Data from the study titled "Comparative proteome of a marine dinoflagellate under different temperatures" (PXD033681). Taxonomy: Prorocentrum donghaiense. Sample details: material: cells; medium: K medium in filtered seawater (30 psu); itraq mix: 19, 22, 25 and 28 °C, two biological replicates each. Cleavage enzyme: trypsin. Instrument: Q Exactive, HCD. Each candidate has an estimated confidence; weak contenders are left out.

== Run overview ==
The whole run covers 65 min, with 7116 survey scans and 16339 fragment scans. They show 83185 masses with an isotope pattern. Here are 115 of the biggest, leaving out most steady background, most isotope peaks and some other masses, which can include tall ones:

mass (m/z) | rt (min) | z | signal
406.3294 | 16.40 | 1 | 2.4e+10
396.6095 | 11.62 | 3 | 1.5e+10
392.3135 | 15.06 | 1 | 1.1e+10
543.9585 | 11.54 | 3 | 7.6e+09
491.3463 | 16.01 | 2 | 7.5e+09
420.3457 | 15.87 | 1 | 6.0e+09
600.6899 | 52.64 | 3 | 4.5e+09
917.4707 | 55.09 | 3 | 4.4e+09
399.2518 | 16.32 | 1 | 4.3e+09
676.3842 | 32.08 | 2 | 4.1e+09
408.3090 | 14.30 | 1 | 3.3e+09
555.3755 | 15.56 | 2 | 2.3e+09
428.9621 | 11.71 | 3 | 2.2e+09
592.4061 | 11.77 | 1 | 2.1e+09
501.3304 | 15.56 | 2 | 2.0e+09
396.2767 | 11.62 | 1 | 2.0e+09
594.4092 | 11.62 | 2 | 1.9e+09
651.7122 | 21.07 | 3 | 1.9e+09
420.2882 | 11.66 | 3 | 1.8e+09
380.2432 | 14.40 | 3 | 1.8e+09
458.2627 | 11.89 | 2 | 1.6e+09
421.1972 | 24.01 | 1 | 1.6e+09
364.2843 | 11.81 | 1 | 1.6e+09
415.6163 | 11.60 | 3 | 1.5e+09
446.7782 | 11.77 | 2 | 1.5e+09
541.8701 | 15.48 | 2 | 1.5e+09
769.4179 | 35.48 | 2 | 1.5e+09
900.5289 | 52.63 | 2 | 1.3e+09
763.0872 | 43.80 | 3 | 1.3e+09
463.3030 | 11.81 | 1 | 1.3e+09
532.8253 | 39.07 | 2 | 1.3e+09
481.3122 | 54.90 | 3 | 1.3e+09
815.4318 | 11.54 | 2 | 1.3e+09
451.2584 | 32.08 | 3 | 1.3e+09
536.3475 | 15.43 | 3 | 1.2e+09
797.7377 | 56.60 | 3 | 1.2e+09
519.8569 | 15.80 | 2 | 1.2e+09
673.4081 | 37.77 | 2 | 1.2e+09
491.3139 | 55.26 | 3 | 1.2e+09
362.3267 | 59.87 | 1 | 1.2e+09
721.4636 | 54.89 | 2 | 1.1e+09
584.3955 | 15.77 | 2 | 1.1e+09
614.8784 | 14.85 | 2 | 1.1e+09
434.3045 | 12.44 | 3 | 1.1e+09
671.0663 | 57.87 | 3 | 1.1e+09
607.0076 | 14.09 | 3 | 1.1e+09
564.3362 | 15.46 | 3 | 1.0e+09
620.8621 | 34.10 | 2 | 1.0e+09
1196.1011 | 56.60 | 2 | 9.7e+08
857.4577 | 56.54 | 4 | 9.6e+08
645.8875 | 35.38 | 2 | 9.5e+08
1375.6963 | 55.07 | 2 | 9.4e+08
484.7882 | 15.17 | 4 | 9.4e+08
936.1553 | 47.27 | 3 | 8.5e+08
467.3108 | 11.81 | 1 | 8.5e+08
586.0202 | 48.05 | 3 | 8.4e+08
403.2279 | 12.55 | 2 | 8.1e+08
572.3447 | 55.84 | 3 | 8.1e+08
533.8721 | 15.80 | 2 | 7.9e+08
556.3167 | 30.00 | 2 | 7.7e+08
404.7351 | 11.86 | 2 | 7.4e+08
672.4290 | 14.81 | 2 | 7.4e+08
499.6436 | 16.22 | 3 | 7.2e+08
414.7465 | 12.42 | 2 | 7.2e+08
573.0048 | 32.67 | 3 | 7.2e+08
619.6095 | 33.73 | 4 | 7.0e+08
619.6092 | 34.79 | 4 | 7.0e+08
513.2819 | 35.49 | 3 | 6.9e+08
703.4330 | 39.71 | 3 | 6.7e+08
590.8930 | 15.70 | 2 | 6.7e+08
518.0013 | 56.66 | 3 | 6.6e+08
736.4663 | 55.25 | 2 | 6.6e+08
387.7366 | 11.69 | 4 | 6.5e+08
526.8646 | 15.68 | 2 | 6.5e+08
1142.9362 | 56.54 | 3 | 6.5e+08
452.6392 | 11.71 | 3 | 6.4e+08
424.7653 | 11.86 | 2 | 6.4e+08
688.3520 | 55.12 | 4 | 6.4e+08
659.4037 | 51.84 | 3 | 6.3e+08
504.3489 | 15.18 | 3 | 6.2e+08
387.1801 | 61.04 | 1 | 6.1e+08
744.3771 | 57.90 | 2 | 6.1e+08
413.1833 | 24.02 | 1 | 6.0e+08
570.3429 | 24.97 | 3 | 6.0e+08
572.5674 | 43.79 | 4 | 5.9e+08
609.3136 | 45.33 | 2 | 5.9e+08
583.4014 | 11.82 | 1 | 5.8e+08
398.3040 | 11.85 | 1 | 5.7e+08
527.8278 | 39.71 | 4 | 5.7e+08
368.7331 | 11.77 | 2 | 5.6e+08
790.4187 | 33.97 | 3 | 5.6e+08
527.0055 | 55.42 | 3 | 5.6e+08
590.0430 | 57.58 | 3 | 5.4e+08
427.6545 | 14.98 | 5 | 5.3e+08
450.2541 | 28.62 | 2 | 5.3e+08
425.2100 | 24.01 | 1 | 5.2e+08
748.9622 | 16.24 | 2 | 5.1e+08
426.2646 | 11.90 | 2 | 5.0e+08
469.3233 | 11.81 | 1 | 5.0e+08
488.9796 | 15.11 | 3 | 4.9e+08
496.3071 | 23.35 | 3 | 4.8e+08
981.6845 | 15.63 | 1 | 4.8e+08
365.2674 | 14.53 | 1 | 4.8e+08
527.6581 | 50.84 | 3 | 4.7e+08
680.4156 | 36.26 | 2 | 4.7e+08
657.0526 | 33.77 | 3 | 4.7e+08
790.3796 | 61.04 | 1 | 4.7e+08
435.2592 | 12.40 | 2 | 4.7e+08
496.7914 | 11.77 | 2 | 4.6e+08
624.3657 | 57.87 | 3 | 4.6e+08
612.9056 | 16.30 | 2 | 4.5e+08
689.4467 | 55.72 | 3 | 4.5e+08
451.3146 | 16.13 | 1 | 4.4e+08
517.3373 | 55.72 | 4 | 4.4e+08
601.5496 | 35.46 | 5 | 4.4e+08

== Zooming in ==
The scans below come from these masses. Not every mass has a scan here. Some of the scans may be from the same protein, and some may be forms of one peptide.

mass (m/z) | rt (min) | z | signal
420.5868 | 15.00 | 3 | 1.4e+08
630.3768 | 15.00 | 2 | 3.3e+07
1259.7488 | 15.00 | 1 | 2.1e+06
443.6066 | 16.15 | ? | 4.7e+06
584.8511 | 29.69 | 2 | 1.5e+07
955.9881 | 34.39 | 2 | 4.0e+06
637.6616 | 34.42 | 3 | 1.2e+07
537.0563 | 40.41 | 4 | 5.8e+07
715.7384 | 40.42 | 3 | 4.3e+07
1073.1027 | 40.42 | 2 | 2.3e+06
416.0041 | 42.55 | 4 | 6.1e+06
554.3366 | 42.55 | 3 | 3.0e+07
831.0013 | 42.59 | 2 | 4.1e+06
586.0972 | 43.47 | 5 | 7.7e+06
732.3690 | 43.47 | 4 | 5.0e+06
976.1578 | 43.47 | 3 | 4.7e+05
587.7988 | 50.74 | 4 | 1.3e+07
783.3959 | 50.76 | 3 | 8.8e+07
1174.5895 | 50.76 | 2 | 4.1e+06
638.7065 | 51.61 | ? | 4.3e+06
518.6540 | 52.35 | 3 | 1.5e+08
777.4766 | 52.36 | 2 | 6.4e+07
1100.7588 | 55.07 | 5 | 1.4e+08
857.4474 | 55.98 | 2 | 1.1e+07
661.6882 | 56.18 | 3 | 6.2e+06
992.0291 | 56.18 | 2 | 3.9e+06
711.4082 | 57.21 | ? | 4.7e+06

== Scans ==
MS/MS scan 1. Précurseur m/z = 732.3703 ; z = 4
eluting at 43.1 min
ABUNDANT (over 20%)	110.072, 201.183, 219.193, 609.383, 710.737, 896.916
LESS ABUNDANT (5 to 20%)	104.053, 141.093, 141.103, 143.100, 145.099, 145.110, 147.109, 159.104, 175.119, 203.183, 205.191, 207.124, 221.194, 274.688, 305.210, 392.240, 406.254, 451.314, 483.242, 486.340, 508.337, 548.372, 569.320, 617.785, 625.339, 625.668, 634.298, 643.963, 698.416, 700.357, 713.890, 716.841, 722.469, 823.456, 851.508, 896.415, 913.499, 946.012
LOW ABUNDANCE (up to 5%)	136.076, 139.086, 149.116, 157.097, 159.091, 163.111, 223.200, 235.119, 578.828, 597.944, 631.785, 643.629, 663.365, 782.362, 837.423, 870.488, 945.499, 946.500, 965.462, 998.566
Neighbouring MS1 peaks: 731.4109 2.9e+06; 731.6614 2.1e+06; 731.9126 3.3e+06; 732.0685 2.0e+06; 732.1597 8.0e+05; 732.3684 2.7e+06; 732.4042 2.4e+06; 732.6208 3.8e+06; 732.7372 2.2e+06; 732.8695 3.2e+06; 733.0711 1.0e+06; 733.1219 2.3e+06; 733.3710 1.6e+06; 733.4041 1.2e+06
First choice: (+304.21)-TYMHQC(+57.02)HLGMLDHFEITGK(+304.21)
Conf.: 99%
From: Phosphoglycerate dehydrogenase (PCOR1329_LOCUS62763, A0ABN9VZZ8, Prorocentrum cordatum)
Matched peaks: y1+ at 451.314, y2+ at 508.337, y3+ at 609.383, y4+ at 722.469, y5+ at 851.508, y6+ at 998.566, b1+ at 406.254, b2+ at 569.320, b3+ at 700.357, b4+ at 837.423, b5+ at 965.462, b5++ at 483.242, b7++ at 631.785, b9++ at 716.841, b10++ at 782.362, b12++ at 896.415, b12+++ at 597.944, b13+++ at 643.629, imm M at 104.053, imm H at 110.072, imm Y at 136.076, cleaved tag at 305.210, b13+++ M+1 at 643.963, b12++ M+1 at 896.916

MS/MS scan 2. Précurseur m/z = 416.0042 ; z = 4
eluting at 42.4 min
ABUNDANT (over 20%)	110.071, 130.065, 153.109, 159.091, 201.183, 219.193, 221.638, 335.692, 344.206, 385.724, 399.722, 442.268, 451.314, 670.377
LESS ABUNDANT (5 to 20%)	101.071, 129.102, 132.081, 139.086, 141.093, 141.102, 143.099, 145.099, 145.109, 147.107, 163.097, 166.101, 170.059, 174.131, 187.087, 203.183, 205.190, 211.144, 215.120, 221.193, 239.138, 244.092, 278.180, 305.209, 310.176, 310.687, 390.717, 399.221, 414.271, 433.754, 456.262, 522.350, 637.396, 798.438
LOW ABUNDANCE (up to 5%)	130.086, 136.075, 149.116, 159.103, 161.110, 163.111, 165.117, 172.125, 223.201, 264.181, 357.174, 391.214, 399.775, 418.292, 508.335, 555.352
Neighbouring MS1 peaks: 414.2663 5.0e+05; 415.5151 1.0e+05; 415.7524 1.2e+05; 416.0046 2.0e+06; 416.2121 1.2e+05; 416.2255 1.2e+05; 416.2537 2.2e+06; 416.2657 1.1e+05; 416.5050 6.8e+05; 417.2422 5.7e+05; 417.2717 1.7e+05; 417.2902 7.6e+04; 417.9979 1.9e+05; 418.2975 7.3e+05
First choice: (+304.21)-HIDQLLWK(+304.21)
Conf.: 99%
From: PH domain-containing protein (PCOR1329_LOCUS55202, A0ABN9V6T8, Prorocentrum cordatum)
Matched peaks: y1+ at 451.314, y2+ at 637.396, b1+ at 442.268, b1++ at 221.638, b2+ at 555.352, b2++ at 278.180, b3+ at 670.377, b3++ at 335.692, b4+ at 798.438, b4++ at 399.722, b5++ at 456.262, y2-NH3++ at 310.687, b4-H2O++ at 390.717, b4-NH3++ at 391.214, a1+ at 414.271, internal DQ at 244.092, internal IDQ at 357.174, imm Q at 101.071, imm H at 110.071, imm W at 159.091, cleaved tag at 305.209

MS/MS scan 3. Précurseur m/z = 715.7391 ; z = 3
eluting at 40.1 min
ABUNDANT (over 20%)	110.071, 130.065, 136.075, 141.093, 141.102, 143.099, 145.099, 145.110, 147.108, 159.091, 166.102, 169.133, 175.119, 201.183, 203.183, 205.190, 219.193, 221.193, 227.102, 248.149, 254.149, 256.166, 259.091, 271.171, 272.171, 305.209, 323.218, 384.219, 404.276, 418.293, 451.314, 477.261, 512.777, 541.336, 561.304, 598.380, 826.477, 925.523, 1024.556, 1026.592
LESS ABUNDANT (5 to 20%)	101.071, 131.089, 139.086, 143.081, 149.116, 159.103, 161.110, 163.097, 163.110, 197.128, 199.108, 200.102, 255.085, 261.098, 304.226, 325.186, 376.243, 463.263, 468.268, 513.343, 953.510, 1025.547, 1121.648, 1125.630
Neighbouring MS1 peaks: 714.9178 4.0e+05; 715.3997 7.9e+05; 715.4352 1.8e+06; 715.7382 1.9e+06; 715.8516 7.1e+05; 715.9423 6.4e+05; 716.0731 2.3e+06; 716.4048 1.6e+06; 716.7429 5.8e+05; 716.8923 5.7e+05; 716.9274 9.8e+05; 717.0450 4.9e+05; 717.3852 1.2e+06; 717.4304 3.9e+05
First choice: (+304.21)-VHPEWAPVGAAQFK(+304.21)
Conf.: 99%
From: Peptidyl-prolyl cis-trans isomerase (PCOR1329_LOCUS42398, A0ABN9TU90, Prorocentrum cordatum)
Matched peaks: y1+ at 451.314, y2+ at 598.380, y6+ at 925.523, y6++ at 463.263, y8+ at 1121.648, b1+ at 404.276, b2+ at 541.336, b2++ at 271.171, b4++ at 384.219, b5+ at 953.510, b5++ at 477.261, b6+ at 1024.556, b6++ at 512.777, b7++ at 561.304, a2+ at 513.343, internal GAA at 200.102, internal PVG at 254.149, internal APVG at 325.186, imm Q at 101.071, imm H at 110.071, imm W at 159.091, cleaved tag at 305.209

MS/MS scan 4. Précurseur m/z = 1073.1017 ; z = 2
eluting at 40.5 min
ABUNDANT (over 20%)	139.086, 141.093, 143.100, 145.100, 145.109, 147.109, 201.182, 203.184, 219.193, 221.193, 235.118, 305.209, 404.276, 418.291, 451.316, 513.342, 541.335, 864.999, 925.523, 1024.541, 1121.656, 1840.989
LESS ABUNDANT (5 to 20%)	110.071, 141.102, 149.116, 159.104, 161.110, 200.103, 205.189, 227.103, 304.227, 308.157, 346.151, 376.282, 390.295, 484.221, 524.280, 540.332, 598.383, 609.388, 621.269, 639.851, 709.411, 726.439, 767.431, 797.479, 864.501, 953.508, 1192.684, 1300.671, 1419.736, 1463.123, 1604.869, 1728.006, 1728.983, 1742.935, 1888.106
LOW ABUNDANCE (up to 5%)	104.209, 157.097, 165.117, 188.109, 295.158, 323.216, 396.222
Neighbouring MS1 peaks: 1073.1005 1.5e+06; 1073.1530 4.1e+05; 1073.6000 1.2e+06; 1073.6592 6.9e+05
The same neutral mass as scan 3, in a different charge state and at about the same time. Recurring here: scan 3's b1+, b2+, b5+, b6+, y1+, y2+, y6+ and y8+.
First choice: (+304.21)-VHPEWAPVGAAQFK(+304.21)
Conf.: 99%
From: Peptidyl-prolyl cis-trans isomerase (PCOR1329_LOCUS42398, A0ABN9TU90, Prorocentrum cordatum)
Matched peaks: y1+ at 451.316, y2+ at 598.383, y3+ at 726.439, y4+ at 797.479, y6+ at 925.523, y8+ at 1121.656, y9+ at 1192.684, y12+ at 1604.869, b1+ at 404.276, b2+ at 541.335, b4+ at 767.431, b5+ at 953.508, b6+ at 1024.541, y3-NH3+ at 709.411, a1+ at 376.282, a2+ at 513.342, internal GAA at 200.103, internal PVGAA at 396.222, internal PVGAAQ at 524.280, imm H at 110.071, cleaved tag at 305.209

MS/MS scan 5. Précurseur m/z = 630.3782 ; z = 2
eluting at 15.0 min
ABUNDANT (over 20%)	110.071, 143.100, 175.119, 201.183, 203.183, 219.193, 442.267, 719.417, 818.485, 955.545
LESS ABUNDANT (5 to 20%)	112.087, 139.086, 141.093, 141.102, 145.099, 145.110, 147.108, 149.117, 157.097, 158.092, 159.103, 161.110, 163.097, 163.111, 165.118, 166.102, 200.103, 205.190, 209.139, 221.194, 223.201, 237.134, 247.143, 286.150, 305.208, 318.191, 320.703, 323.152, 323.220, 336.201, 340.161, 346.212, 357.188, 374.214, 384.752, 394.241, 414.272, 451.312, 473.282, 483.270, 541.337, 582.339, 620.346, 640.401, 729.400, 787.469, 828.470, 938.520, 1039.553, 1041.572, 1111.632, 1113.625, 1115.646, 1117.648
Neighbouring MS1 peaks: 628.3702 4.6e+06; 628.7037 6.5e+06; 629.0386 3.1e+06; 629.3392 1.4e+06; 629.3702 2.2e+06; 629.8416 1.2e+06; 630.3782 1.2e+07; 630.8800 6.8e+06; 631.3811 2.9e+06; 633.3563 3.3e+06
First choice: (+304.21)-HVVFVAQR
Conf.: 99%
From: 40S ribosomal protein S7 (PCOR1329_LOCUS71120, A0ABN9WW29, Prorocentrum cordatum)
Matched peaks: y1+ at 175.119, y3+ at 374.214, y4+ at 473.282, y5+ at 620.346, y6+ at 719.417, y7+ at 818.485, b1+ at 442.267, b2+ at 541.337, b3+ at 640.401, b4+ at 787.469, b4++ at 394.241, y1-NH3+ at 158.092, y2-NH3+ at 286.150, y3-NH3+ at 357.188, a1+ at 414.272, internal VVF at 346.212, imm H at 110.071, imm R-NH3 at 112.087

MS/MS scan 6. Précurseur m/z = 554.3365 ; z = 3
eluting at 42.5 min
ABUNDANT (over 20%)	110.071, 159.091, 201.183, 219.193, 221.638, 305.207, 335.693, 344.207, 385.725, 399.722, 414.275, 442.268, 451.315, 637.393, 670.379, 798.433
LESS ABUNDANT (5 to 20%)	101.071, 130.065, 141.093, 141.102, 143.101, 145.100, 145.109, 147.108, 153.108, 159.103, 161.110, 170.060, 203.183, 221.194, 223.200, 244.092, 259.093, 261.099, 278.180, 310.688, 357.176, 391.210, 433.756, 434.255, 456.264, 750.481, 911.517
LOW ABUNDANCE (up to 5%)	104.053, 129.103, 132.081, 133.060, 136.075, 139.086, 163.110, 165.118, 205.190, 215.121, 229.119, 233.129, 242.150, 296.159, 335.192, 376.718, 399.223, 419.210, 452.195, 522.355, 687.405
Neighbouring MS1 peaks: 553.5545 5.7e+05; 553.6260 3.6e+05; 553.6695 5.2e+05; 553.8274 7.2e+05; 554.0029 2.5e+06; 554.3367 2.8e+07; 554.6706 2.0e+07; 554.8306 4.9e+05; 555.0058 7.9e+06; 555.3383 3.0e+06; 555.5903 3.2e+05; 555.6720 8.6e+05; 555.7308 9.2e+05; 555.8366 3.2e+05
The same neutral mass as scan 2, in a different charge state and at about the same time. Shared peaks include scan 2's b2++, b3+, b3++, b4+, b4++, b5++, y1+ and y2+.
First choice: (+304.21)-HIDQLLWK(+304.21)
Conf.: 99%
From: PH domain-containing protein (PCOR1329_LOCUS55202, A0ABN9V6T8, Prorocentrum cordatum)
Matched peaks: y1+ at 451.315, y2+ at 637.393, y3+ at 750.481, b1+ at 442.268, b1++ at 221.638, b2++ at 278.180, b3+ at 670.379, b3++ at 335.693, b4+ at 798.433, b4++ at 399.722, b5+ at 911.517, b5++ at 456.264, y2-NH3++ at 310.688, b4-NH3++ at 391.210, a1+ at 414.275, internal ID at 229.119, internal QL at 242.150, internal DQ at 244.092, internal IDQ at 357.176, imm Q at 101.071, imm H at 110.071, imm W at 159.091

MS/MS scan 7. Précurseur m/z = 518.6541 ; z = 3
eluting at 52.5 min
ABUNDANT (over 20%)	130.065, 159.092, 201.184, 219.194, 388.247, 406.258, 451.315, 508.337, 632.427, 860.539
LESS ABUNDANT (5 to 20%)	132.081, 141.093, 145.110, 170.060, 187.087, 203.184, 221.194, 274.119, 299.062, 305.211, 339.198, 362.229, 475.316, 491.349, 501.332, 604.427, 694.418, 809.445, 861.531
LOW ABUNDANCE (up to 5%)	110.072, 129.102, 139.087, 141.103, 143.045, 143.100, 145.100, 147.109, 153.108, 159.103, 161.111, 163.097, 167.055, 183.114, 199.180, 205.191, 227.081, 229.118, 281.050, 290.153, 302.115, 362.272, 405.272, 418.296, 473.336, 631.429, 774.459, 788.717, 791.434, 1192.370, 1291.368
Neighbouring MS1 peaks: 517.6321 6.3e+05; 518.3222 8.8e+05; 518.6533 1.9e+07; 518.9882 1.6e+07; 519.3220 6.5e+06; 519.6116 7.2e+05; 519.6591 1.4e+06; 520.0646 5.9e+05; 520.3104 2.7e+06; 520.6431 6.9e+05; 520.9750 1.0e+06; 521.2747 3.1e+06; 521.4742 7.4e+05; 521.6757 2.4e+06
First choice: (+304.21)-TIIIDWGK(+304.21)
Conf.: 99%
From: Uncharacterized protein (PCOR1329_LOCUS85276, A0ABN9YEX1, Prorocentrum cordatum)
Matched peaks: y1+ at 451.315, y2+ at 508.337, y3+ at 694.418, y4+ at 809.445, b1+ at 406.258, b3+ at 632.427, b5+ at 860.539, y3-NH3++ at 339.198, y4-H2O+ at 791.434, b2-H2O+ at 501.332, a2+ at 491.349, a3+ at 604.427, internal ID at 229.118, internal DW-CO at 274.119, internal DW at 302.115, imm W at 159.092, cleaved tag at 305.211

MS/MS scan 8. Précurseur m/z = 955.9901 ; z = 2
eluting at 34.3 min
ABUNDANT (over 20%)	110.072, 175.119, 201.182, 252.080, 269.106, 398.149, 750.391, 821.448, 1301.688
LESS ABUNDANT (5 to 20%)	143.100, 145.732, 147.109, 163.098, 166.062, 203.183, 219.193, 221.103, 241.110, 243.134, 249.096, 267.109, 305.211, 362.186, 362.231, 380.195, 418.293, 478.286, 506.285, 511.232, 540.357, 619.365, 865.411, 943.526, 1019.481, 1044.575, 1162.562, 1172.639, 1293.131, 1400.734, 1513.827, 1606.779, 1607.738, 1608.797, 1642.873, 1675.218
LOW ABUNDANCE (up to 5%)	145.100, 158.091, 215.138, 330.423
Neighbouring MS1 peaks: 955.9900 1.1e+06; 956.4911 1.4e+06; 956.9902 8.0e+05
First choice: MHELVEQTTQVLQQAR
Conf.: 99%
From: PH domain-containing protein (PCOR1329_LOCUS55202, A0ABN9V6T8, Prorocentrum cordatum)
Matched peaks: y1+ at 175.119, y8+ at 943.526, y9+ at 1044.575, y10+ at 1172.639, y11+ at 1301.688, y12+ at 1400.734, y13+ at 1513.827, y14+ at 1642.873, b2+ at 269.106, b3+ at 398.149, b4+ at 511.232, y1-NH3+ at 158.091, a2+ at 241.110, internal EL-CO at 215.138, internal EL at 243.134, internal HE-H2O at 249.096, internal HE at 267.109, internal HEL at 380.195, imm H at 110.072

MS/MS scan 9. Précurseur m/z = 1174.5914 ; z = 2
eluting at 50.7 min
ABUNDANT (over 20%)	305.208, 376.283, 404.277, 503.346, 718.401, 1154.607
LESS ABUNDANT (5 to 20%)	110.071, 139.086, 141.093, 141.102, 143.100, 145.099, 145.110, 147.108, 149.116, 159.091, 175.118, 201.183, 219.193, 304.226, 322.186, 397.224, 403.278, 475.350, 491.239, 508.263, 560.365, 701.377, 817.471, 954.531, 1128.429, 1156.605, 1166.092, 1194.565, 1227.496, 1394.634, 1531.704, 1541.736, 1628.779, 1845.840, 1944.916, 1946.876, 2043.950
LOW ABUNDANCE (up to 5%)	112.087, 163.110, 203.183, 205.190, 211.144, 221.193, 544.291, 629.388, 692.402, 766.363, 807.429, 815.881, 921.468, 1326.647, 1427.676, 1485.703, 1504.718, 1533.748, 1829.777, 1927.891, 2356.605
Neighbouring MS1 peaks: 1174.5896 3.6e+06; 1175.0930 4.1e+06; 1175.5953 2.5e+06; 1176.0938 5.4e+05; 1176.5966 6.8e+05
First choice: (+304.21)-VVGC(+57.02)SGGTGDAEHVPLWFR
Conf.: 99%
From: Cytochrome c oxidase subunit 5B, mitochondrial (PCOR1329_LOCUS35788, A0ABN9T5J3, Prorocentrum cordatum)
Matched peaks: y1+ at 175.118, y2+ at 322.186, y3+ at 508.263, y5+ at 718.401, y6+ at 817.471, y7+ at 954.531, y9+ at 1154.607, y11+ at 1326.647, y12+ at 1427.676, y14+ at 1541.736, y15+ at 1628.779, y17+ at 1845.840, y18+ at 1944.916, b1+ at 404.277, b2+ at 503.346, b3+ at 560.365, b5+ at 807.429, b7+ at 921.468, b10+ at 1194.565, b12+ at 1394.634, b13+ at 1531.704, b13++ at 766.363, b14++ at 815.881, y3-NH3+ at 491.239, y5-NH3+ at 701.377, y18-NH3+ at 1927.891, a1+ at 376.283, a2+ at 475.350, prec-NH3++ at 1166.092, internal PL at 211.144, internal PLW at 397.224, internal PLWF at 544.291, imm H at 110.071, imm R-NH3 at 112.087, imm W at 159.091, cleaved tag at 305.208

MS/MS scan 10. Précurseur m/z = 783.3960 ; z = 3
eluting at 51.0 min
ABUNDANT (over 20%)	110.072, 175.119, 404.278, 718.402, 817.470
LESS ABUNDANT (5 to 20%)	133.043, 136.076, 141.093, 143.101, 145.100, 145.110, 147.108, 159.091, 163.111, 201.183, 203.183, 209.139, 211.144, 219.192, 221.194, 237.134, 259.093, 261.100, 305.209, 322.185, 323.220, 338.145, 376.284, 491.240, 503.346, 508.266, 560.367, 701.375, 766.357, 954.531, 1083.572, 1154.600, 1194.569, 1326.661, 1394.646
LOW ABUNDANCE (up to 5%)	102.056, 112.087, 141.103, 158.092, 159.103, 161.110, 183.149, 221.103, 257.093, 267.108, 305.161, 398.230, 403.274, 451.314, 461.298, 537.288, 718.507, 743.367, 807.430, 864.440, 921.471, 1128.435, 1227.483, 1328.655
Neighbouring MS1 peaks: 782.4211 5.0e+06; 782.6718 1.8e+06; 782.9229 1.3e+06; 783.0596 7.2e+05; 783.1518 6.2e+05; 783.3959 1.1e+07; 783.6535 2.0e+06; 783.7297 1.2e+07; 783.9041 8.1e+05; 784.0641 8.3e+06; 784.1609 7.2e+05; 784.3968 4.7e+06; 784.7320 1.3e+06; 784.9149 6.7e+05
Same neutral mass as scan 9, in a different charge state and at about the same time. The peaks in common include scan 9's y1+, y2+, y3+, y5+, y6+, y7+, y9+ and y11+.
First choice: (+304.21)-VVGC(+57.02)SGGTGDAEHVPLWFR
Conf.: 99%
From: Cytochrome c oxidase subunit 5B, mitochondrial (PCOR1329_LOCUS35788, A0ABN9T5J3, Prorocentrum cordatum)
Matched peaks: y1+ at 175.119, y2+ at 322.185, y3+ at 508.266, y5+ at 718.402, y6+ at 817.470, y7+ at 954.531, y8+ at 1083.572, y9+ at 1154.600, y11+ at 1326.661, b1+ at 404.278, b2+ at 503.346, b3+ at 560.367, b5+ at 807.430, b6+ at 864.440, b7+ at 921.471, b10+ at 1194.569, b12+ at 1394.646, b13++ at 766.357, y1-NH3+ at 158.092, y2-NH3+ at 305.161, y3-NH3+ at 491.240, y5-NH3+ at 701.375, a1+ at 376.284, internal PL-CO at 183.149, internal HV-CO at 209.139, internal PL at 211.144, internal HV at 237.134, internal EH at 267.108, internal AEH at 338.145, imm E at 102.056, imm H at 110.072, imm R-NH3 at 112.087, imm C(cam) at 133.043, imm W at 159.091, cleaved tag at 305.209

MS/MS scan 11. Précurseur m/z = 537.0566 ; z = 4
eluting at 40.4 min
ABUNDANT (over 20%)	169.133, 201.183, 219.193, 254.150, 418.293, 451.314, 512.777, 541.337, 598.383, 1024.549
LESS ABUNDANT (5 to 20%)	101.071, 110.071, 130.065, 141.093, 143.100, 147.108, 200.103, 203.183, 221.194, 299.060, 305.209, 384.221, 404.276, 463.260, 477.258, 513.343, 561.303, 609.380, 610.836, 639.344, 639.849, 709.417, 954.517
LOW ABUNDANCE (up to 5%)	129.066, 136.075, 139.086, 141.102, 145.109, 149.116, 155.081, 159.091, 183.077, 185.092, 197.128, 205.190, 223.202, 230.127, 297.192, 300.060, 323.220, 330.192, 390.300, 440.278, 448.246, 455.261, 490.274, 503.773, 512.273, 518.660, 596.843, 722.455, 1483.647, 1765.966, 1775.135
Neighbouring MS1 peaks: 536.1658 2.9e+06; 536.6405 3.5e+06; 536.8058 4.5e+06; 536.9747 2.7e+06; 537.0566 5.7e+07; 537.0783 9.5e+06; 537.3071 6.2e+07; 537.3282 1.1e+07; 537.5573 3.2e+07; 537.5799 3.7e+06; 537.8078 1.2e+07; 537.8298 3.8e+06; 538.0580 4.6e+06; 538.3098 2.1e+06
Same neutral mass as scan 3, in a different charge state and at about the same time. Shared peaks include scan 3's b2+, b4++, b5++, b6+, b6++, b7++, y1+ and y2+.
First choice: (+304.21)-VHPEWAPVGAAQFK(+304.21)
Conf.: 99%
From: Peptidyl-prolyl cis-trans isomerase (PCOR1329_LOCUS42398, A0ABN9TU90, Prorocentrum cordatum)
Matched peaks: y1+ at 451.314, y2+ at 598.383, y9++ at 596.843, b1+ at 404.276, b2+ at 541.337, b4++ at 384.221, b5++ at 477.258, b6+ at 1024.549, b6++ at 512.777, b7++ at 561.303, b8++ at 610.836, b9++ at 639.344, y3-NH3+ at 709.417, b6-H2O++ at 503.773, a2+ at 513.343, internal GA at 129.066, internal PV-CO at 169.133, internal PV at 197.128, internal AQ at 200.103, internal PVG at 254.150, imm Q at 101.071, imm H at 110.071, imm W at 159.091, cleaved tag at 305.209, b9++ M+1 at 639.849

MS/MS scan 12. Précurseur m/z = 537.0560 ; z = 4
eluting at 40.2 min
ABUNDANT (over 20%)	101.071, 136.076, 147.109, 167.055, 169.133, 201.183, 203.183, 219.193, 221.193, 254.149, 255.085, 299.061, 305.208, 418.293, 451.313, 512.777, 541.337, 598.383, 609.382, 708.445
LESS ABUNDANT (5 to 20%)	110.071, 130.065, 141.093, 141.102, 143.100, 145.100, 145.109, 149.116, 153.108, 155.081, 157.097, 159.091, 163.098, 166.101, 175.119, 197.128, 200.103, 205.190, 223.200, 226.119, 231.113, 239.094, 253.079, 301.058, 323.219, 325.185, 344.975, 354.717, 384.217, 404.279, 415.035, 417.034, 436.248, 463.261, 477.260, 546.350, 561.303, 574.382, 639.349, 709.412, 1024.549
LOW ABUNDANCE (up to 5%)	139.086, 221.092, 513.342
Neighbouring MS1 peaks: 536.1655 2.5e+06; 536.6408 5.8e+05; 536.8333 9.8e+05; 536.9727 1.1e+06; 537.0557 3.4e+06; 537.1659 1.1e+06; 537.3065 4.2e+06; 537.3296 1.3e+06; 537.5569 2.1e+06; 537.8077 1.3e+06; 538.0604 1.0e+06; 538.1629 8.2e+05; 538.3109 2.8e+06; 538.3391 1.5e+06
Same neutral mass as scan 3, at another charge and at about the same time. The peaks in common include that scan's b2+, b4++, b5++, b6+, b6++, b7++, y1+ and y2+.
First choice: (+304.21)-VHPEWAPVGAAQFK(+304.21)
Conf.: 99%
From: Peptidyl-prolyl cis-trans isomerase (PCOR1329_LOCUS42398, A0ABN9TU90, Prorocentrum cordatum)
Matched peaks: y1+ at 451.313, y2+ at 598.383, b1+ at 404.279, b2+ at 541.337, b4++ at 384.217, b5++ at 477.260, b6+ at 1024.549, b6++ at 512.777, b7++ at 561.303, b9++ at 639.349, y3-NH3+ at 709.412, a2+ at 513.342, internal GAA at 200.103, internal PVG at 254.149, internal APVG at 325.185, imm Q at 101.071, imm H at 110.071, imm W at 159.091

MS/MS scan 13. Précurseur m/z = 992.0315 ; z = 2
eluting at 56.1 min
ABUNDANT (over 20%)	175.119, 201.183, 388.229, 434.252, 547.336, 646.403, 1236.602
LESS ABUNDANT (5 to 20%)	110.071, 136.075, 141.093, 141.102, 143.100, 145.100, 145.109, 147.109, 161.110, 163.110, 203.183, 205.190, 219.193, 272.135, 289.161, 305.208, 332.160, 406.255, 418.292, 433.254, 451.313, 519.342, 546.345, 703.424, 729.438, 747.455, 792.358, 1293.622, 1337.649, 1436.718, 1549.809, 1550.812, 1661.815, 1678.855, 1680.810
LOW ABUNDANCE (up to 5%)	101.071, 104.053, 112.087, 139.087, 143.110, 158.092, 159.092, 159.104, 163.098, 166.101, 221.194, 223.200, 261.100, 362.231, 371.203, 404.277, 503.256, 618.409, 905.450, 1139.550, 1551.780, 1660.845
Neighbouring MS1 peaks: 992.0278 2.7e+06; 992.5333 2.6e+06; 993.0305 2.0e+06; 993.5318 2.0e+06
First choice: (+304.21)-EIVTPFSISMADVNR
Conf.: 99%
From: PH domain-containing protein (PCOR1329_LOCUS55202, A0ABN9V6T8, Prorocentrum cordatum)
Matched peaks: y1+ at 175.119, y2+ at 289.161, y3+ at 388.229, y4+ at 503.256, y7+ at 792.358, y8+ at 905.450, y10+ at 1139.550, y11+ at 1236.602, y12+ at 1337.649, y13+ at 1436.718, y14+ at 1549.809, b1+ at 434.252, b2+ at 547.336, b3+ at 646.403, b4+ at 747.455, y1-NH3+ at 158.092, y2-NH3+ at 272.135, y3-NH3+ at 371.203, b4-H2O+ at 729.438, a2+ at 519.342, a3+ at 618.409, internal PFS at 332.160, imm M at 104.053, imm R-NH3 at 112.087, y14+ M+1 at 1550.812

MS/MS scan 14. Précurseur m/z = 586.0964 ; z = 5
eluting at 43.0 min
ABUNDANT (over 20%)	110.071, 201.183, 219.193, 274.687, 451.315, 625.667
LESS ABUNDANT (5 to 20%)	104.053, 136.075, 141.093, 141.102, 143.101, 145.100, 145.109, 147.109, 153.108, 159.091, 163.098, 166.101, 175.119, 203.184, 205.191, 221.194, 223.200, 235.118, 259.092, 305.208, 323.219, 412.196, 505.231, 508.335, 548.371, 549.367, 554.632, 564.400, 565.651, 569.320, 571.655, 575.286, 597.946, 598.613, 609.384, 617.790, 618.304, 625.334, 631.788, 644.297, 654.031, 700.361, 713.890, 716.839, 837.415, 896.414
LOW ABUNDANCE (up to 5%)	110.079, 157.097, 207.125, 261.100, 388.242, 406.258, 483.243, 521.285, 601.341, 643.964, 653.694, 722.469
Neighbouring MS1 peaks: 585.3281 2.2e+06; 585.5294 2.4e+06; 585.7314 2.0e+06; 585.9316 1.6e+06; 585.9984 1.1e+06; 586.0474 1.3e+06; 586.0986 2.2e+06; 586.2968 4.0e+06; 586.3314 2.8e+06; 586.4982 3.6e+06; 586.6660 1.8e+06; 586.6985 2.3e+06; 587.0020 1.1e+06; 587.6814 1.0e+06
Same neutral mass as scan 1, in a different charge state and at about the same time. Recurring here: scan 1's b7++, b9++, b12++, b12+++, y1+, y2+, y3+ and y4+.
First choice: (+304.21)-TYMHQC(+57.02)HLGMLDHFEITGK(+304.21)
Conf.: 99%
From: Phosphoglycerate dehydrogenase (PCOR1329_LOCUS62763, A0ABN9VZZ8, Prorocentrum cordatum)
Matched peaks: y1+ at 451.315, y2+ at 508.335, y3+ at 609.384, y4+ at 722.469, b1+ at 406.258, b2+ at 569.320, b3+ at 700.361, b4+ at 837.415, b5++ at 483.243, b7++ at 631.788, b9++ at 716.839, b12++ at 896.414, b12+++ at 597.946, imm M at 104.053, imm H at 110.071, imm Y at 136.075

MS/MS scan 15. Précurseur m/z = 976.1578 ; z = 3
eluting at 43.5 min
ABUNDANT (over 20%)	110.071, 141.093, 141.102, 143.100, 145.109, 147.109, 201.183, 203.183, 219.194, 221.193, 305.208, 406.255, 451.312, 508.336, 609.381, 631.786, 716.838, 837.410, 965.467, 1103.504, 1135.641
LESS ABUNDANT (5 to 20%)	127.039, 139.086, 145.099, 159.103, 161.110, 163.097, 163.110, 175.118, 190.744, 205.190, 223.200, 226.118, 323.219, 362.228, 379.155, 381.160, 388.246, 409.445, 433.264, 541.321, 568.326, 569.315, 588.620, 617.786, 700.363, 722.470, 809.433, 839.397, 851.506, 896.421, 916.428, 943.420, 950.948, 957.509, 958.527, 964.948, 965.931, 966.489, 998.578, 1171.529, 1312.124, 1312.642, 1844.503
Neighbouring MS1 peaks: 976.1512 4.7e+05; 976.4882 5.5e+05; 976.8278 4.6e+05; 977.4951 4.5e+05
Same neutral mass as scan 1, in a different charge state and at about the same time. The peaks in common include scan 1's b9++, b12++, y1+, y2+, y3+, y4+, y5+ and y6+.
First choice: (+304.21)-TYMHQC(+57.02)HLGMLDHFEITGK(+304.21)
Conf.: 99%
From: Phosphoglycerate dehydrogenase (PCOR1329_LOCUS62763, A0ABN9VZZ8, Prorocentrum cordatum)
Matched peaks: y1+ at 451.312, y2+ at 508.336, y3+ at 609.381, y4+ at 722.470, y5+ at 851.506, y6+ at 998.578, y7+ at 1135.641, y7++ at 568.326, b1+ at 406.255, b2+ at 569.315, b3+ at 700.363, b4+ at 837.410, b5+ at 965.467, b7++ at 631.786, b9++ at 716.838, b12++ at 896.421, b13++ at 964.948, a2+ at 541.321, imm H at 110.071

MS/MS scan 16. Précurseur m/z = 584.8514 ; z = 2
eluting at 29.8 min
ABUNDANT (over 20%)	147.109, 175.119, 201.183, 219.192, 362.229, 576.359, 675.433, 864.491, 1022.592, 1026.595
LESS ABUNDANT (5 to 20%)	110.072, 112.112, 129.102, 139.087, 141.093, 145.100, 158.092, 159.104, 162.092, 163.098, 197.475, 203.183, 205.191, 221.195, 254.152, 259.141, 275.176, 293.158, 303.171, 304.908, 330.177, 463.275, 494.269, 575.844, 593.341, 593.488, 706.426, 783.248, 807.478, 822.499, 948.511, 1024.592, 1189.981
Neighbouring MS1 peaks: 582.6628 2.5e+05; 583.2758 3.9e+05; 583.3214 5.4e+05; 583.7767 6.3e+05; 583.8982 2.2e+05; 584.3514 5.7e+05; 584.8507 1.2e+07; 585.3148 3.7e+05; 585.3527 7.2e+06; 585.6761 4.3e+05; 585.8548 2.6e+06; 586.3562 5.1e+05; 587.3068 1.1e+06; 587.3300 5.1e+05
First choice: (+304.21)-GTLVFATR
Conf.: 99%
From: Peptidyl-prolyl cis-trans isomerase (PCOR1329_LOCUS42398, A0ABN9TU90, Prorocentrum cordatum)
Matched peaks: y1+ at 175.119, y4+ at 494.269, y5+ at 593.341, y6+ at 706.426, y7+ at 807.478, b1+ at 362.229, b2+ at 463.275, b3+ at 576.359, b4+ at 675.433, b5+ at 822.499, y1-NH3+ at 158.092, y2-NH3+ at 259.141, y3-NH3+ at 330.177, prec-H2O++ at 575.844

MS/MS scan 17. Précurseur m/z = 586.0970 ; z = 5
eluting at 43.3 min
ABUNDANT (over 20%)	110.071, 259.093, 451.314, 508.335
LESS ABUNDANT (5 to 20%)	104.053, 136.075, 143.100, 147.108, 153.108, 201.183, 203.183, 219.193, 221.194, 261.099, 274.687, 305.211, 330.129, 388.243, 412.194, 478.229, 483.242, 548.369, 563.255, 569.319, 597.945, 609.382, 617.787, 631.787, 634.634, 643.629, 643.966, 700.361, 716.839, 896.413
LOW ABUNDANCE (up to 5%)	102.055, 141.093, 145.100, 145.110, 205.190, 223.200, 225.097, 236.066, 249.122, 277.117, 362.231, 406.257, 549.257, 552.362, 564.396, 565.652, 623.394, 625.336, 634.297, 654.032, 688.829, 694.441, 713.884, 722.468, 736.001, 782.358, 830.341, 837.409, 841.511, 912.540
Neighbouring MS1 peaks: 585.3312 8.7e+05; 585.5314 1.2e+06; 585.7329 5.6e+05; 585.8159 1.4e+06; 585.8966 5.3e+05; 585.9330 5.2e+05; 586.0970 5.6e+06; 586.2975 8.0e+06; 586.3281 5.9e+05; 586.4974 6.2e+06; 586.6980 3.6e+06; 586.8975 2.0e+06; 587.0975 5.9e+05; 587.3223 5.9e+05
Same neutral mass as scan 15, in a different charge state and at about the same time. Shared peaks include scan 15's b4+, b7++, b9++, b12++, y1+, y2+, y3+ and y4+.
First choice: (+304.21)-TYMHQC(+57.02)HLGMLDHFEITGK(+304.21)
Conf.: 99%
From: Phosphoglycerate dehydrogenase (PCOR1329_LOCUS62763, A0ABN9VZZ8, Prorocentrum cordatum)
Matched peaks: y1+ at 451.314, y2+ at 508.335, y3+ at 609.382, y4+ at 722.468, b1+ at 406.257, b2+ at 569.319, b3+ at 700.361, b4+ at 837.409, b5++ at 483.242, b6++ at 563.255, b7++ at 631.787, b9++ at 716.839, b9+++ at 478.229, b10++ at 782.358, b12++ at 896.413, b12+++ at 597.945, b13+++ at 643.629, internal FE-CO at 249.122, internal FE at 277.117, imm E at 102.055, imm M at 104.053, imm H at 110.071, imm Y at 136.075, cleaved tag at 305.211, b13+++ M+1 at 643.966

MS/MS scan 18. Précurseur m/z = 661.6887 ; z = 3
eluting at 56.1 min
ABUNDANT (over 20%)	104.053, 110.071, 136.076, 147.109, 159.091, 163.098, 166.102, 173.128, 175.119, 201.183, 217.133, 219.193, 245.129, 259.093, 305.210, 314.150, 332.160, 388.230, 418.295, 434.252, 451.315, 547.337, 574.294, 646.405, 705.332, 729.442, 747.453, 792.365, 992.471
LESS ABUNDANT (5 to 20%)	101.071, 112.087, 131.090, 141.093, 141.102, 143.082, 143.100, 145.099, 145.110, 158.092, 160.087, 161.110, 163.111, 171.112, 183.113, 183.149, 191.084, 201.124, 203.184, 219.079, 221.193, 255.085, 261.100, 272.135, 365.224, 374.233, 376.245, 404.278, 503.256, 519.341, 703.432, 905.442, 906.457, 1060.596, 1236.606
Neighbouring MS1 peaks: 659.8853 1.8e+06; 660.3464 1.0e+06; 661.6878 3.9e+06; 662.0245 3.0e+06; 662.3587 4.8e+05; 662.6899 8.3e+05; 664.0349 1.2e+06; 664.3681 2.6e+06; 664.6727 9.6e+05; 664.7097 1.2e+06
The same neutral mass as scan 13, in a different charge state and at about the same time. Recurring here: scan 13's b3+, b4+, y1+, y3+, y4+, y7+, y8+ and y11+.
First choice: (+304.21)-EIVTPFSISMADVNR
Conf.: 99%
From: PH domain-containing protein (PCOR1329_LOCUS55202, A0ABN9V6T8, Prorocentrum cordatum)
Matched peaks: y1+ at 175.119, y3+ at 388.230, y4+ at 503.256, y5+ at 574.294, y6+ at 705.332, y7+ at 792.365, y8+ at 905.442, y9+ at 992.471, y11+ at 1236.606, b1+ at 434.252, b2+ at 547.337, b3+ at 646.405, b4+ at 747.453, y1-NH3+ at 158.092, y2-NH3+ at 272.135, b4-H2O+ at 729.442, b7-H2O+ at 1060.596, a2+ at 519.341, internal VT-CO at 173.128, internal VT-H2O at 183.113, internal SM-CO at 191.084, internal VT at 201.124, internal PF-CO at 217.133, internal SM at 219.079, internal PF at 245.129, internal PFS-H2O at 314.150, internal PFS at 332.160, imm M at 104.053, imm R-NH3 at 112.087, cleaved tag at 305.210

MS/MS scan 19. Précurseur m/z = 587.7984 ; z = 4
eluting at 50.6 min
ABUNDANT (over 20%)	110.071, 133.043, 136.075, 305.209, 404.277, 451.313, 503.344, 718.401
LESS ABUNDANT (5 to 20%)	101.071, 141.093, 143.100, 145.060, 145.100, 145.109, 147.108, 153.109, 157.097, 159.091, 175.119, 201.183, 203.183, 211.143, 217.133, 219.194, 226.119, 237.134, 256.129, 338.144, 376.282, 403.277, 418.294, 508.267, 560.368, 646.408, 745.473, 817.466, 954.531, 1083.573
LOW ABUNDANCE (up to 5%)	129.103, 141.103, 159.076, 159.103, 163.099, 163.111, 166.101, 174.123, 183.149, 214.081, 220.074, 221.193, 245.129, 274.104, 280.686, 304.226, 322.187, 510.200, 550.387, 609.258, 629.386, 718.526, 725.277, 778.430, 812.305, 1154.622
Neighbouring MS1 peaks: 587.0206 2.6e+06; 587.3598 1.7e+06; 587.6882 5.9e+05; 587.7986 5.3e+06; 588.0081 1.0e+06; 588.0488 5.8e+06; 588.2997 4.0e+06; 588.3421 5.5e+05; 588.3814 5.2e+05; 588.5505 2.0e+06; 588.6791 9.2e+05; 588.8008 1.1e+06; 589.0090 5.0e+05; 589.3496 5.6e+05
Same neutral mass as scan 10, at another charge and at about the same time. Shared peaks include that scan's y1+, y2+, y3+, y5+, y6+, y7+, y8+ and y9+.
First choice: (+304.21)-VVGC(+57.02)SGGTGDAEHVPLWFR
Conf.: 99%
From: Cytochrome c oxidase subunit 5B, mitochondrial (PCOR1329_LOCUS35788, A0ABN9T5J3, Prorocentrum cordatum)
Matched peaks: y1+ at 175.119, y2+ at 322.187, y3+ at 508.267, y5+ at 718.401, y6+ at 817.466, y7+ at 954.531, y8+ at 1083.573, y9+ at 1154.622, b1+ at 404.277, b2+ at 503.344, b3+ at 560.368, a1+ at 376.282, internal VG-CO at 129.103, internal SG at 145.060, internal VG at 157.097, internal GT at 159.076, internal PL-CO at 183.149, internal PL at 211.143, internal HV at 237.134, internal TGD at 274.104, internal AEH at 338.144, imm H at 110.071, imm C(cam) at 133.043, imm W at 159.091

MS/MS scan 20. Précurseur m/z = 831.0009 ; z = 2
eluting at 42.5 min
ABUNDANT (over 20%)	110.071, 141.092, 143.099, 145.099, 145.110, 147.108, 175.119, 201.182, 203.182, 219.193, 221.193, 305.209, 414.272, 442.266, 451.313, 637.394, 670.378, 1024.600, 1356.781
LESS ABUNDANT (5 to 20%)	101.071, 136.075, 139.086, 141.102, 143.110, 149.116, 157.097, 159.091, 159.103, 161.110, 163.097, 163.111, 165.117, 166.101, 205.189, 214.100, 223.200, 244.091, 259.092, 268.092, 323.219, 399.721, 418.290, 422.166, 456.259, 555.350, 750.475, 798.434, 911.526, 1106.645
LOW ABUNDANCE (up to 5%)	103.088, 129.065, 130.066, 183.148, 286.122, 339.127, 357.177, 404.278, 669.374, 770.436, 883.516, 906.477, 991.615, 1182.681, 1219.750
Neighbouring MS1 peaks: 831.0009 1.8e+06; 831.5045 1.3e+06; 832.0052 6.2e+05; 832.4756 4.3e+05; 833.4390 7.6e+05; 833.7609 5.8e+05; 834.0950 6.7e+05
Same neutral mass as scan 6, at another charge and at about the same time. The peaks in common include scan 6's b3+, b4+, b4++, b5+, b5++, y1+, y2+ and y3+.
First choice: (+304.21)-HIDQLLWK(+304.21)
Conf.: 99%
From: PH domain-containing protein (PCOR1329_LOCUS55202, A0ABN9V6T8, Prorocentrum cordatum)
Matched peaks: y1+ at 451.313, y2+ at 637.394, y3+ at 750.475, y5+ at 991.615, y6+ at 1106.645, b1+ at 442.266, b2+ at 555.350, b3+ at 670.378, b4+ at 798.434, b4++ at 399.721, b5+ at 911.526, b5++ at 456.259, b6+ at 1024.600, a1+ at 414.272, a4+ at 770.436, internal IDQ at 357.177, imm Q at 101.071, imm H at 110.071, imm W at 159.091, cleaved tag at 305.209

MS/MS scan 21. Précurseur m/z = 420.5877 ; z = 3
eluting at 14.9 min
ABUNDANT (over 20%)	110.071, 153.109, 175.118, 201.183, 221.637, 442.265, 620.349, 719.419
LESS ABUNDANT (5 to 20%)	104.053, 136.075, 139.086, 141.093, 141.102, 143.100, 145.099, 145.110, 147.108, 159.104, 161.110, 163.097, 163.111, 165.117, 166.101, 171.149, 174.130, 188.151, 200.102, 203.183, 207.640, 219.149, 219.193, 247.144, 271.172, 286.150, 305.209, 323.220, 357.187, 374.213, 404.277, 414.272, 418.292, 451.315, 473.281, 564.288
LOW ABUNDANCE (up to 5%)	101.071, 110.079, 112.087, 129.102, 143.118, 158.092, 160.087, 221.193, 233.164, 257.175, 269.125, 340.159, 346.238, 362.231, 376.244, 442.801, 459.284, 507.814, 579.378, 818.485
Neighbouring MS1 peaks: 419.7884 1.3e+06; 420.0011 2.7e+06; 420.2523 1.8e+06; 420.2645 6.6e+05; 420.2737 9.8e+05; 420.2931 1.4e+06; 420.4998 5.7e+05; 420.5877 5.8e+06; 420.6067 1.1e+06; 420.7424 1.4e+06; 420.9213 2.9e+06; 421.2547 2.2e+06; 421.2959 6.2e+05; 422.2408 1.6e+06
Same neutral mass as scan 5, at another charge and at about the same time. The peaks in common include that scan's b1+, y1+, y3+, y4+, y5+, y6+ and y7+.
First choice: (+304.21)-HVVFVAQR
Conf.: 99%
From: 40S ribosomal protein S7 (PCOR1329_LOCUS71120, A0ABN9WW29, Prorocentrum cordatum)
Matched peaks: y1+ at 175.118, y3+ at 374.213, y4+ at 473.281, y5+ at 620.349, y6+ at 719.419, y7+ at 818.485, b1+ at 442.265, b1++ at 221.637, b2++ at 271.172, y1-NH3+ at 158.092, y2-NH3+ at 286.150, y3-NH3+ at 357.187, a1+ at 414.272, internal AQ at 200.102, internal VF-CO at 219.149, internal VF at 247.144, imm Q at 101.071, imm H at 110.071, imm R-NH3 at 112.087, cleaved tag at 305.209

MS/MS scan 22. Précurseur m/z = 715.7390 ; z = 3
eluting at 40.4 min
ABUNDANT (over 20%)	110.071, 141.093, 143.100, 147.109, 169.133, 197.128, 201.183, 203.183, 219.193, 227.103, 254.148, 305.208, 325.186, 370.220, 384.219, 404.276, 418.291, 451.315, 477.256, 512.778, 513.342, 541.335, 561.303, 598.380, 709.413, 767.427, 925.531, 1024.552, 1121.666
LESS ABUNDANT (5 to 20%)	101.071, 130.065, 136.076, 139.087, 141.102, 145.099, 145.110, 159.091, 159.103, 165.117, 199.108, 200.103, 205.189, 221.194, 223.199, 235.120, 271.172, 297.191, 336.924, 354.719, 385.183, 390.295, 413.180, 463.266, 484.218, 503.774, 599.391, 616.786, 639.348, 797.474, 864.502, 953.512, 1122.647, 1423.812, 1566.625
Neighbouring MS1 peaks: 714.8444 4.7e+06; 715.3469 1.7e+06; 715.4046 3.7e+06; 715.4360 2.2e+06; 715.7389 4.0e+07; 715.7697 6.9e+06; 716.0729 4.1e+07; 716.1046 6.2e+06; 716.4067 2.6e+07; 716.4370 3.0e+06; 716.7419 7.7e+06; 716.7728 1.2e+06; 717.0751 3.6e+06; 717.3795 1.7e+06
Same neutral mass as scan 12, in a different charge state and at about the same time. Shared peaks include scan 12's b4++, b5++, b6+, b6++, b7++, b9++, y1+ and y2+.
First choice: (+304.21)-VHPEWAPVGAAQFK(+304.21)
Conf.: 99%
From: Peptidyl-prolyl cis-trans isomerase (PCOR1329_LOCUS42398, A0ABN9TU90, Prorocentrum cordatum)
Matched peaks: y1+ at 451.315, y2+ at 598.380, y4+ at 797.474, y6+ at 925.531, y6++ at 463.266, y8+ at 1121.666, b1+ at 404.276, b2+ at 541.335, b2++ at 271.172, b4+ at 767.427, b4++ at 384.219, b5+ at 953.512, b5++ at 477.256, b6+ at 1024.552, b6++ at 512.778, b7++ at 561.303, b9++ at 639.348, y3-NH3+ at 709.413, b6-H2O++ at 503.774, a2+ at 513.342, internal PV-CO at 169.133, internal PV at 197.128, internal PE-CO at 199.108, internal AQ at 200.103, internal PE at 227.103, internal PVG at 254.148, internal APVG at 325.186, internal PEW at 413.180, internal PEWA at 484.218, imm Q at 101.071, imm H at 110.071, imm W at 159.091, cleaved tag at 305.208

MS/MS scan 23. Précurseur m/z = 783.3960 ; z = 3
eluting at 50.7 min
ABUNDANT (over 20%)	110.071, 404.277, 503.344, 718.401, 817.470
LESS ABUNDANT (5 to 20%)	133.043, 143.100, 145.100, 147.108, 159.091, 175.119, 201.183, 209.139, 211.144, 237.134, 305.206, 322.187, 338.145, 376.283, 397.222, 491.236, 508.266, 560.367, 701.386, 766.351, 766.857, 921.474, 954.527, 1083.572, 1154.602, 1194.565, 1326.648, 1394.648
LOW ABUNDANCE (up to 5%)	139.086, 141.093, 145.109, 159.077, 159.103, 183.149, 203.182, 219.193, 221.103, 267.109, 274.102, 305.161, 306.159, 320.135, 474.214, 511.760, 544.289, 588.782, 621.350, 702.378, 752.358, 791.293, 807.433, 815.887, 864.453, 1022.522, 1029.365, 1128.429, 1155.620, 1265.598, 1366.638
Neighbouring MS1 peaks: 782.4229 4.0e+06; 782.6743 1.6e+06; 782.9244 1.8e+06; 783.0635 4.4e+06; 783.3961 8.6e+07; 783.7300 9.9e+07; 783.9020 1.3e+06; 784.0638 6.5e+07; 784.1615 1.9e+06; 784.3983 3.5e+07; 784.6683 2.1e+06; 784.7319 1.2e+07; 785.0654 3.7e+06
The same precursor as scan 10 and at about the same time. Shared peaks include scan 10's y2+, y3+, y5+, y6+, y7+, y8+, y9+ and y11+.
First choice: (+304.21)-VVGC(+57.02)SGGTGDAEHVPLWFR
Conf.: 99%
From: Cytochrome c oxidase subunit 5B, mitochondrial (PCOR1329_LOCUS35788, A0ABN9T5J3, Prorocentrum cordatum)
Matched peaks: y1+ at 175.119, y2+ at 322.187, y3+ at 508.266, y4+ at 621.350, y5+ at 718.401, y6+ at 817.470, y7+ at 954.527, y8+ at 1083.572, y9+ at 1154.602, y11+ at 1326.648, b1+ at 404.277, b2+ at 503.344, b3+ at 560.367, b5+ at 807.433, b6+ at 864.453, b7+ at 921.474, b8+ at 1022.522, b10+ at 1194.565, b11+ at 1265.598, b12+ at 1394.648, b13++ at 766.351, b14++ at 815.887, y2-NH3+ at 305.161, y3-NH3+ at 491.236, b4-H2O+ at 702.378, a1+ at 376.283, internal GT at 159.077, internal PL-CO at 183.149, internal HV-CO at 209.139, internal PL at 211.144, internal HV at 237.134, internal EH at 267.109, internal TGD at 274.102, internal AEH-H2O at 320.135, internal AEH at 338.145, internal PLW at 397.222, internal PLWF at 544.289, imm H at 110.071, imm C(cam) at 133.043, imm W at 159.091, b13++ M+1 at 766.857

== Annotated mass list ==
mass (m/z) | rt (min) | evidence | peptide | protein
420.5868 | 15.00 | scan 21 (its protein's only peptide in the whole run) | (+304.21)-HVVFVAQR | 40S ribosomal protein S7 (A0ABN9WW29) (rests on one peptide)
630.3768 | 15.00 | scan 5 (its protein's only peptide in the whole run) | (+304.21)-HVVFVAQR | 40S ribosomal protein S7 (A0ABN9WW29) (rests on one peptide)
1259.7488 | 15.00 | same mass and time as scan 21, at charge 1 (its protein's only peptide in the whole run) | (+304.21)-HVVFVAQR | 40S ribosomal protein S7 (A0ABN9WW29) (rests on one peptide)
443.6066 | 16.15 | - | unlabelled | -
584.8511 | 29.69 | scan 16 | (+304.21)-GTLVFATR | Peptidyl-prolyl cis-trans isomerase (A0ABN9TU90)
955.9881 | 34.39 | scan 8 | MHELVEQTTQVLQQAR | PH domain-containing protein (A0ABN9V6T8)
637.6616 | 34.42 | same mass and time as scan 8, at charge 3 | MHELVEQTTQVLQQAR | PH domain-containing protein (A0ABN9V6T8)
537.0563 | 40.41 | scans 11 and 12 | (+304.21)-VHPEWAPVGAAQFK(+304.21) | Peptidyl-prolyl cis-trans isomerase (A0ABN9TU90)
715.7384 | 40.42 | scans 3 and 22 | (+304.21)-VHPEWAPVGAAQFK(+304.21) | Peptidyl-prolyl cis-trans isomerase (A0ABN9TU90)
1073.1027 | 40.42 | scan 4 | (+304.21)-VHPEWAPVGAAQFK(+304.21) | Peptidyl-prolyl cis-trans isomerase (A0ABN9TU90)
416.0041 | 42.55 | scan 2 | (+304.21)-HIDQLLWK(+304.21) | PH domain-containing protein (A0ABN9V6T8)
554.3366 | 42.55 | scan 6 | (+304.21)-HIDQLLWK(+304.21) | PH domain-containing protein (A0ABN9V6T8)
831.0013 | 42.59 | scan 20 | (+304.21)-HIDQLLWK(+304.21) | PH domain-containing protein (A0ABN9V6T8)
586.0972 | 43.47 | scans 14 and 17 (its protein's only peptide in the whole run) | (+304.21)-TYMHQC(+57.02)HLGMLDHFEITGK(+304.21) | Phosphoglycerate dehydrogenase (A0ABN9VZZ8) (rests on one peptide)
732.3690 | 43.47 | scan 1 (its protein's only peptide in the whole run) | (+304.21)-TYMHQC(+57.02)HLGMLDHFEITGK(+304.21) | Phosphoglycerate dehydrogenase (A0ABN9VZZ8) (rests on one peptide)
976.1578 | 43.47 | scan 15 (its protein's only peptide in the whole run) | (+304.21)-TYMHQC(+57.02)HLGMLDHFEITGK(+304.21) | Phosphoglycerate dehydrogenase (A0ABN9VZZ8) (rests on one peptide)
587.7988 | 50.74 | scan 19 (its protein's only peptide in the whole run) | (+304.21)-VVGC(+57.02)SGGTGDAEHVPLWFR | Cytochrome c oxidase subunit 5B, mitochondrial (A0ABN9T5J3) (rests on one peptide)
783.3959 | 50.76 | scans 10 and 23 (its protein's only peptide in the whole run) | (+304.21)-VVGC(+57.02)SGGTGDAEHVPLWFR | Cytochrome c oxidase subunit 5B, mitochondrial (A0ABN9T5J3) (rests on one peptide)
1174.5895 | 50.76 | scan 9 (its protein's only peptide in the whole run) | (+304.21)-VVGC(+57.02)SGGTGDAEHVPLWFR | Cytochrome c oxidase subunit 5B, mitochondrial (A0ABN9T5J3) (rests on one peptide)
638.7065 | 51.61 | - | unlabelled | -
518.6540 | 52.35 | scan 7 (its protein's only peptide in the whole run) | (+304.21)-TIIIDWGK(+304.21) | Uncharacterized protein (A0ABN9YEX1) (rests on one peptide)
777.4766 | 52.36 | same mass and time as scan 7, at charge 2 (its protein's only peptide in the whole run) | (+304.21)-TIIIDWGK(+304.21) | Uncharacterized protein (A0ABN9YEX1) (rests on one peptide)
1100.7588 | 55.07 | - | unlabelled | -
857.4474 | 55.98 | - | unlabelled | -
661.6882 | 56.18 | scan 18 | (+304.21)-EIVTPFSISMADVNR | PH domain-containing protein (A0ABN9V6T8)
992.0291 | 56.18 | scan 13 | (+304.21)-EIVTPFSISMADVNR | PH domain-containing protein (A0ABN9V6T8)
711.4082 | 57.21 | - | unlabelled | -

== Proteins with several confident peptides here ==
- Scans 2, 6, 8, 13, 18 and 20: 3 peptides of PH domain-containing protein (PCOR1329_LOCUS55202, A0ABN9V6T8, Prorocentrum cordatum). These scans cover residues 570-585, 623-630 and 651-665 of its 690 residues.
- Scans 3, 4, 11, 12, 16 and 22: 2 peptides of Peptidyl-prolyl cis-trans isomerase (PCOR1329_LOCUS42398, A0ABN9TU90, Prorocentrum cordatum). These scans cover residues 95-108 and 157-164 of its 243 residues.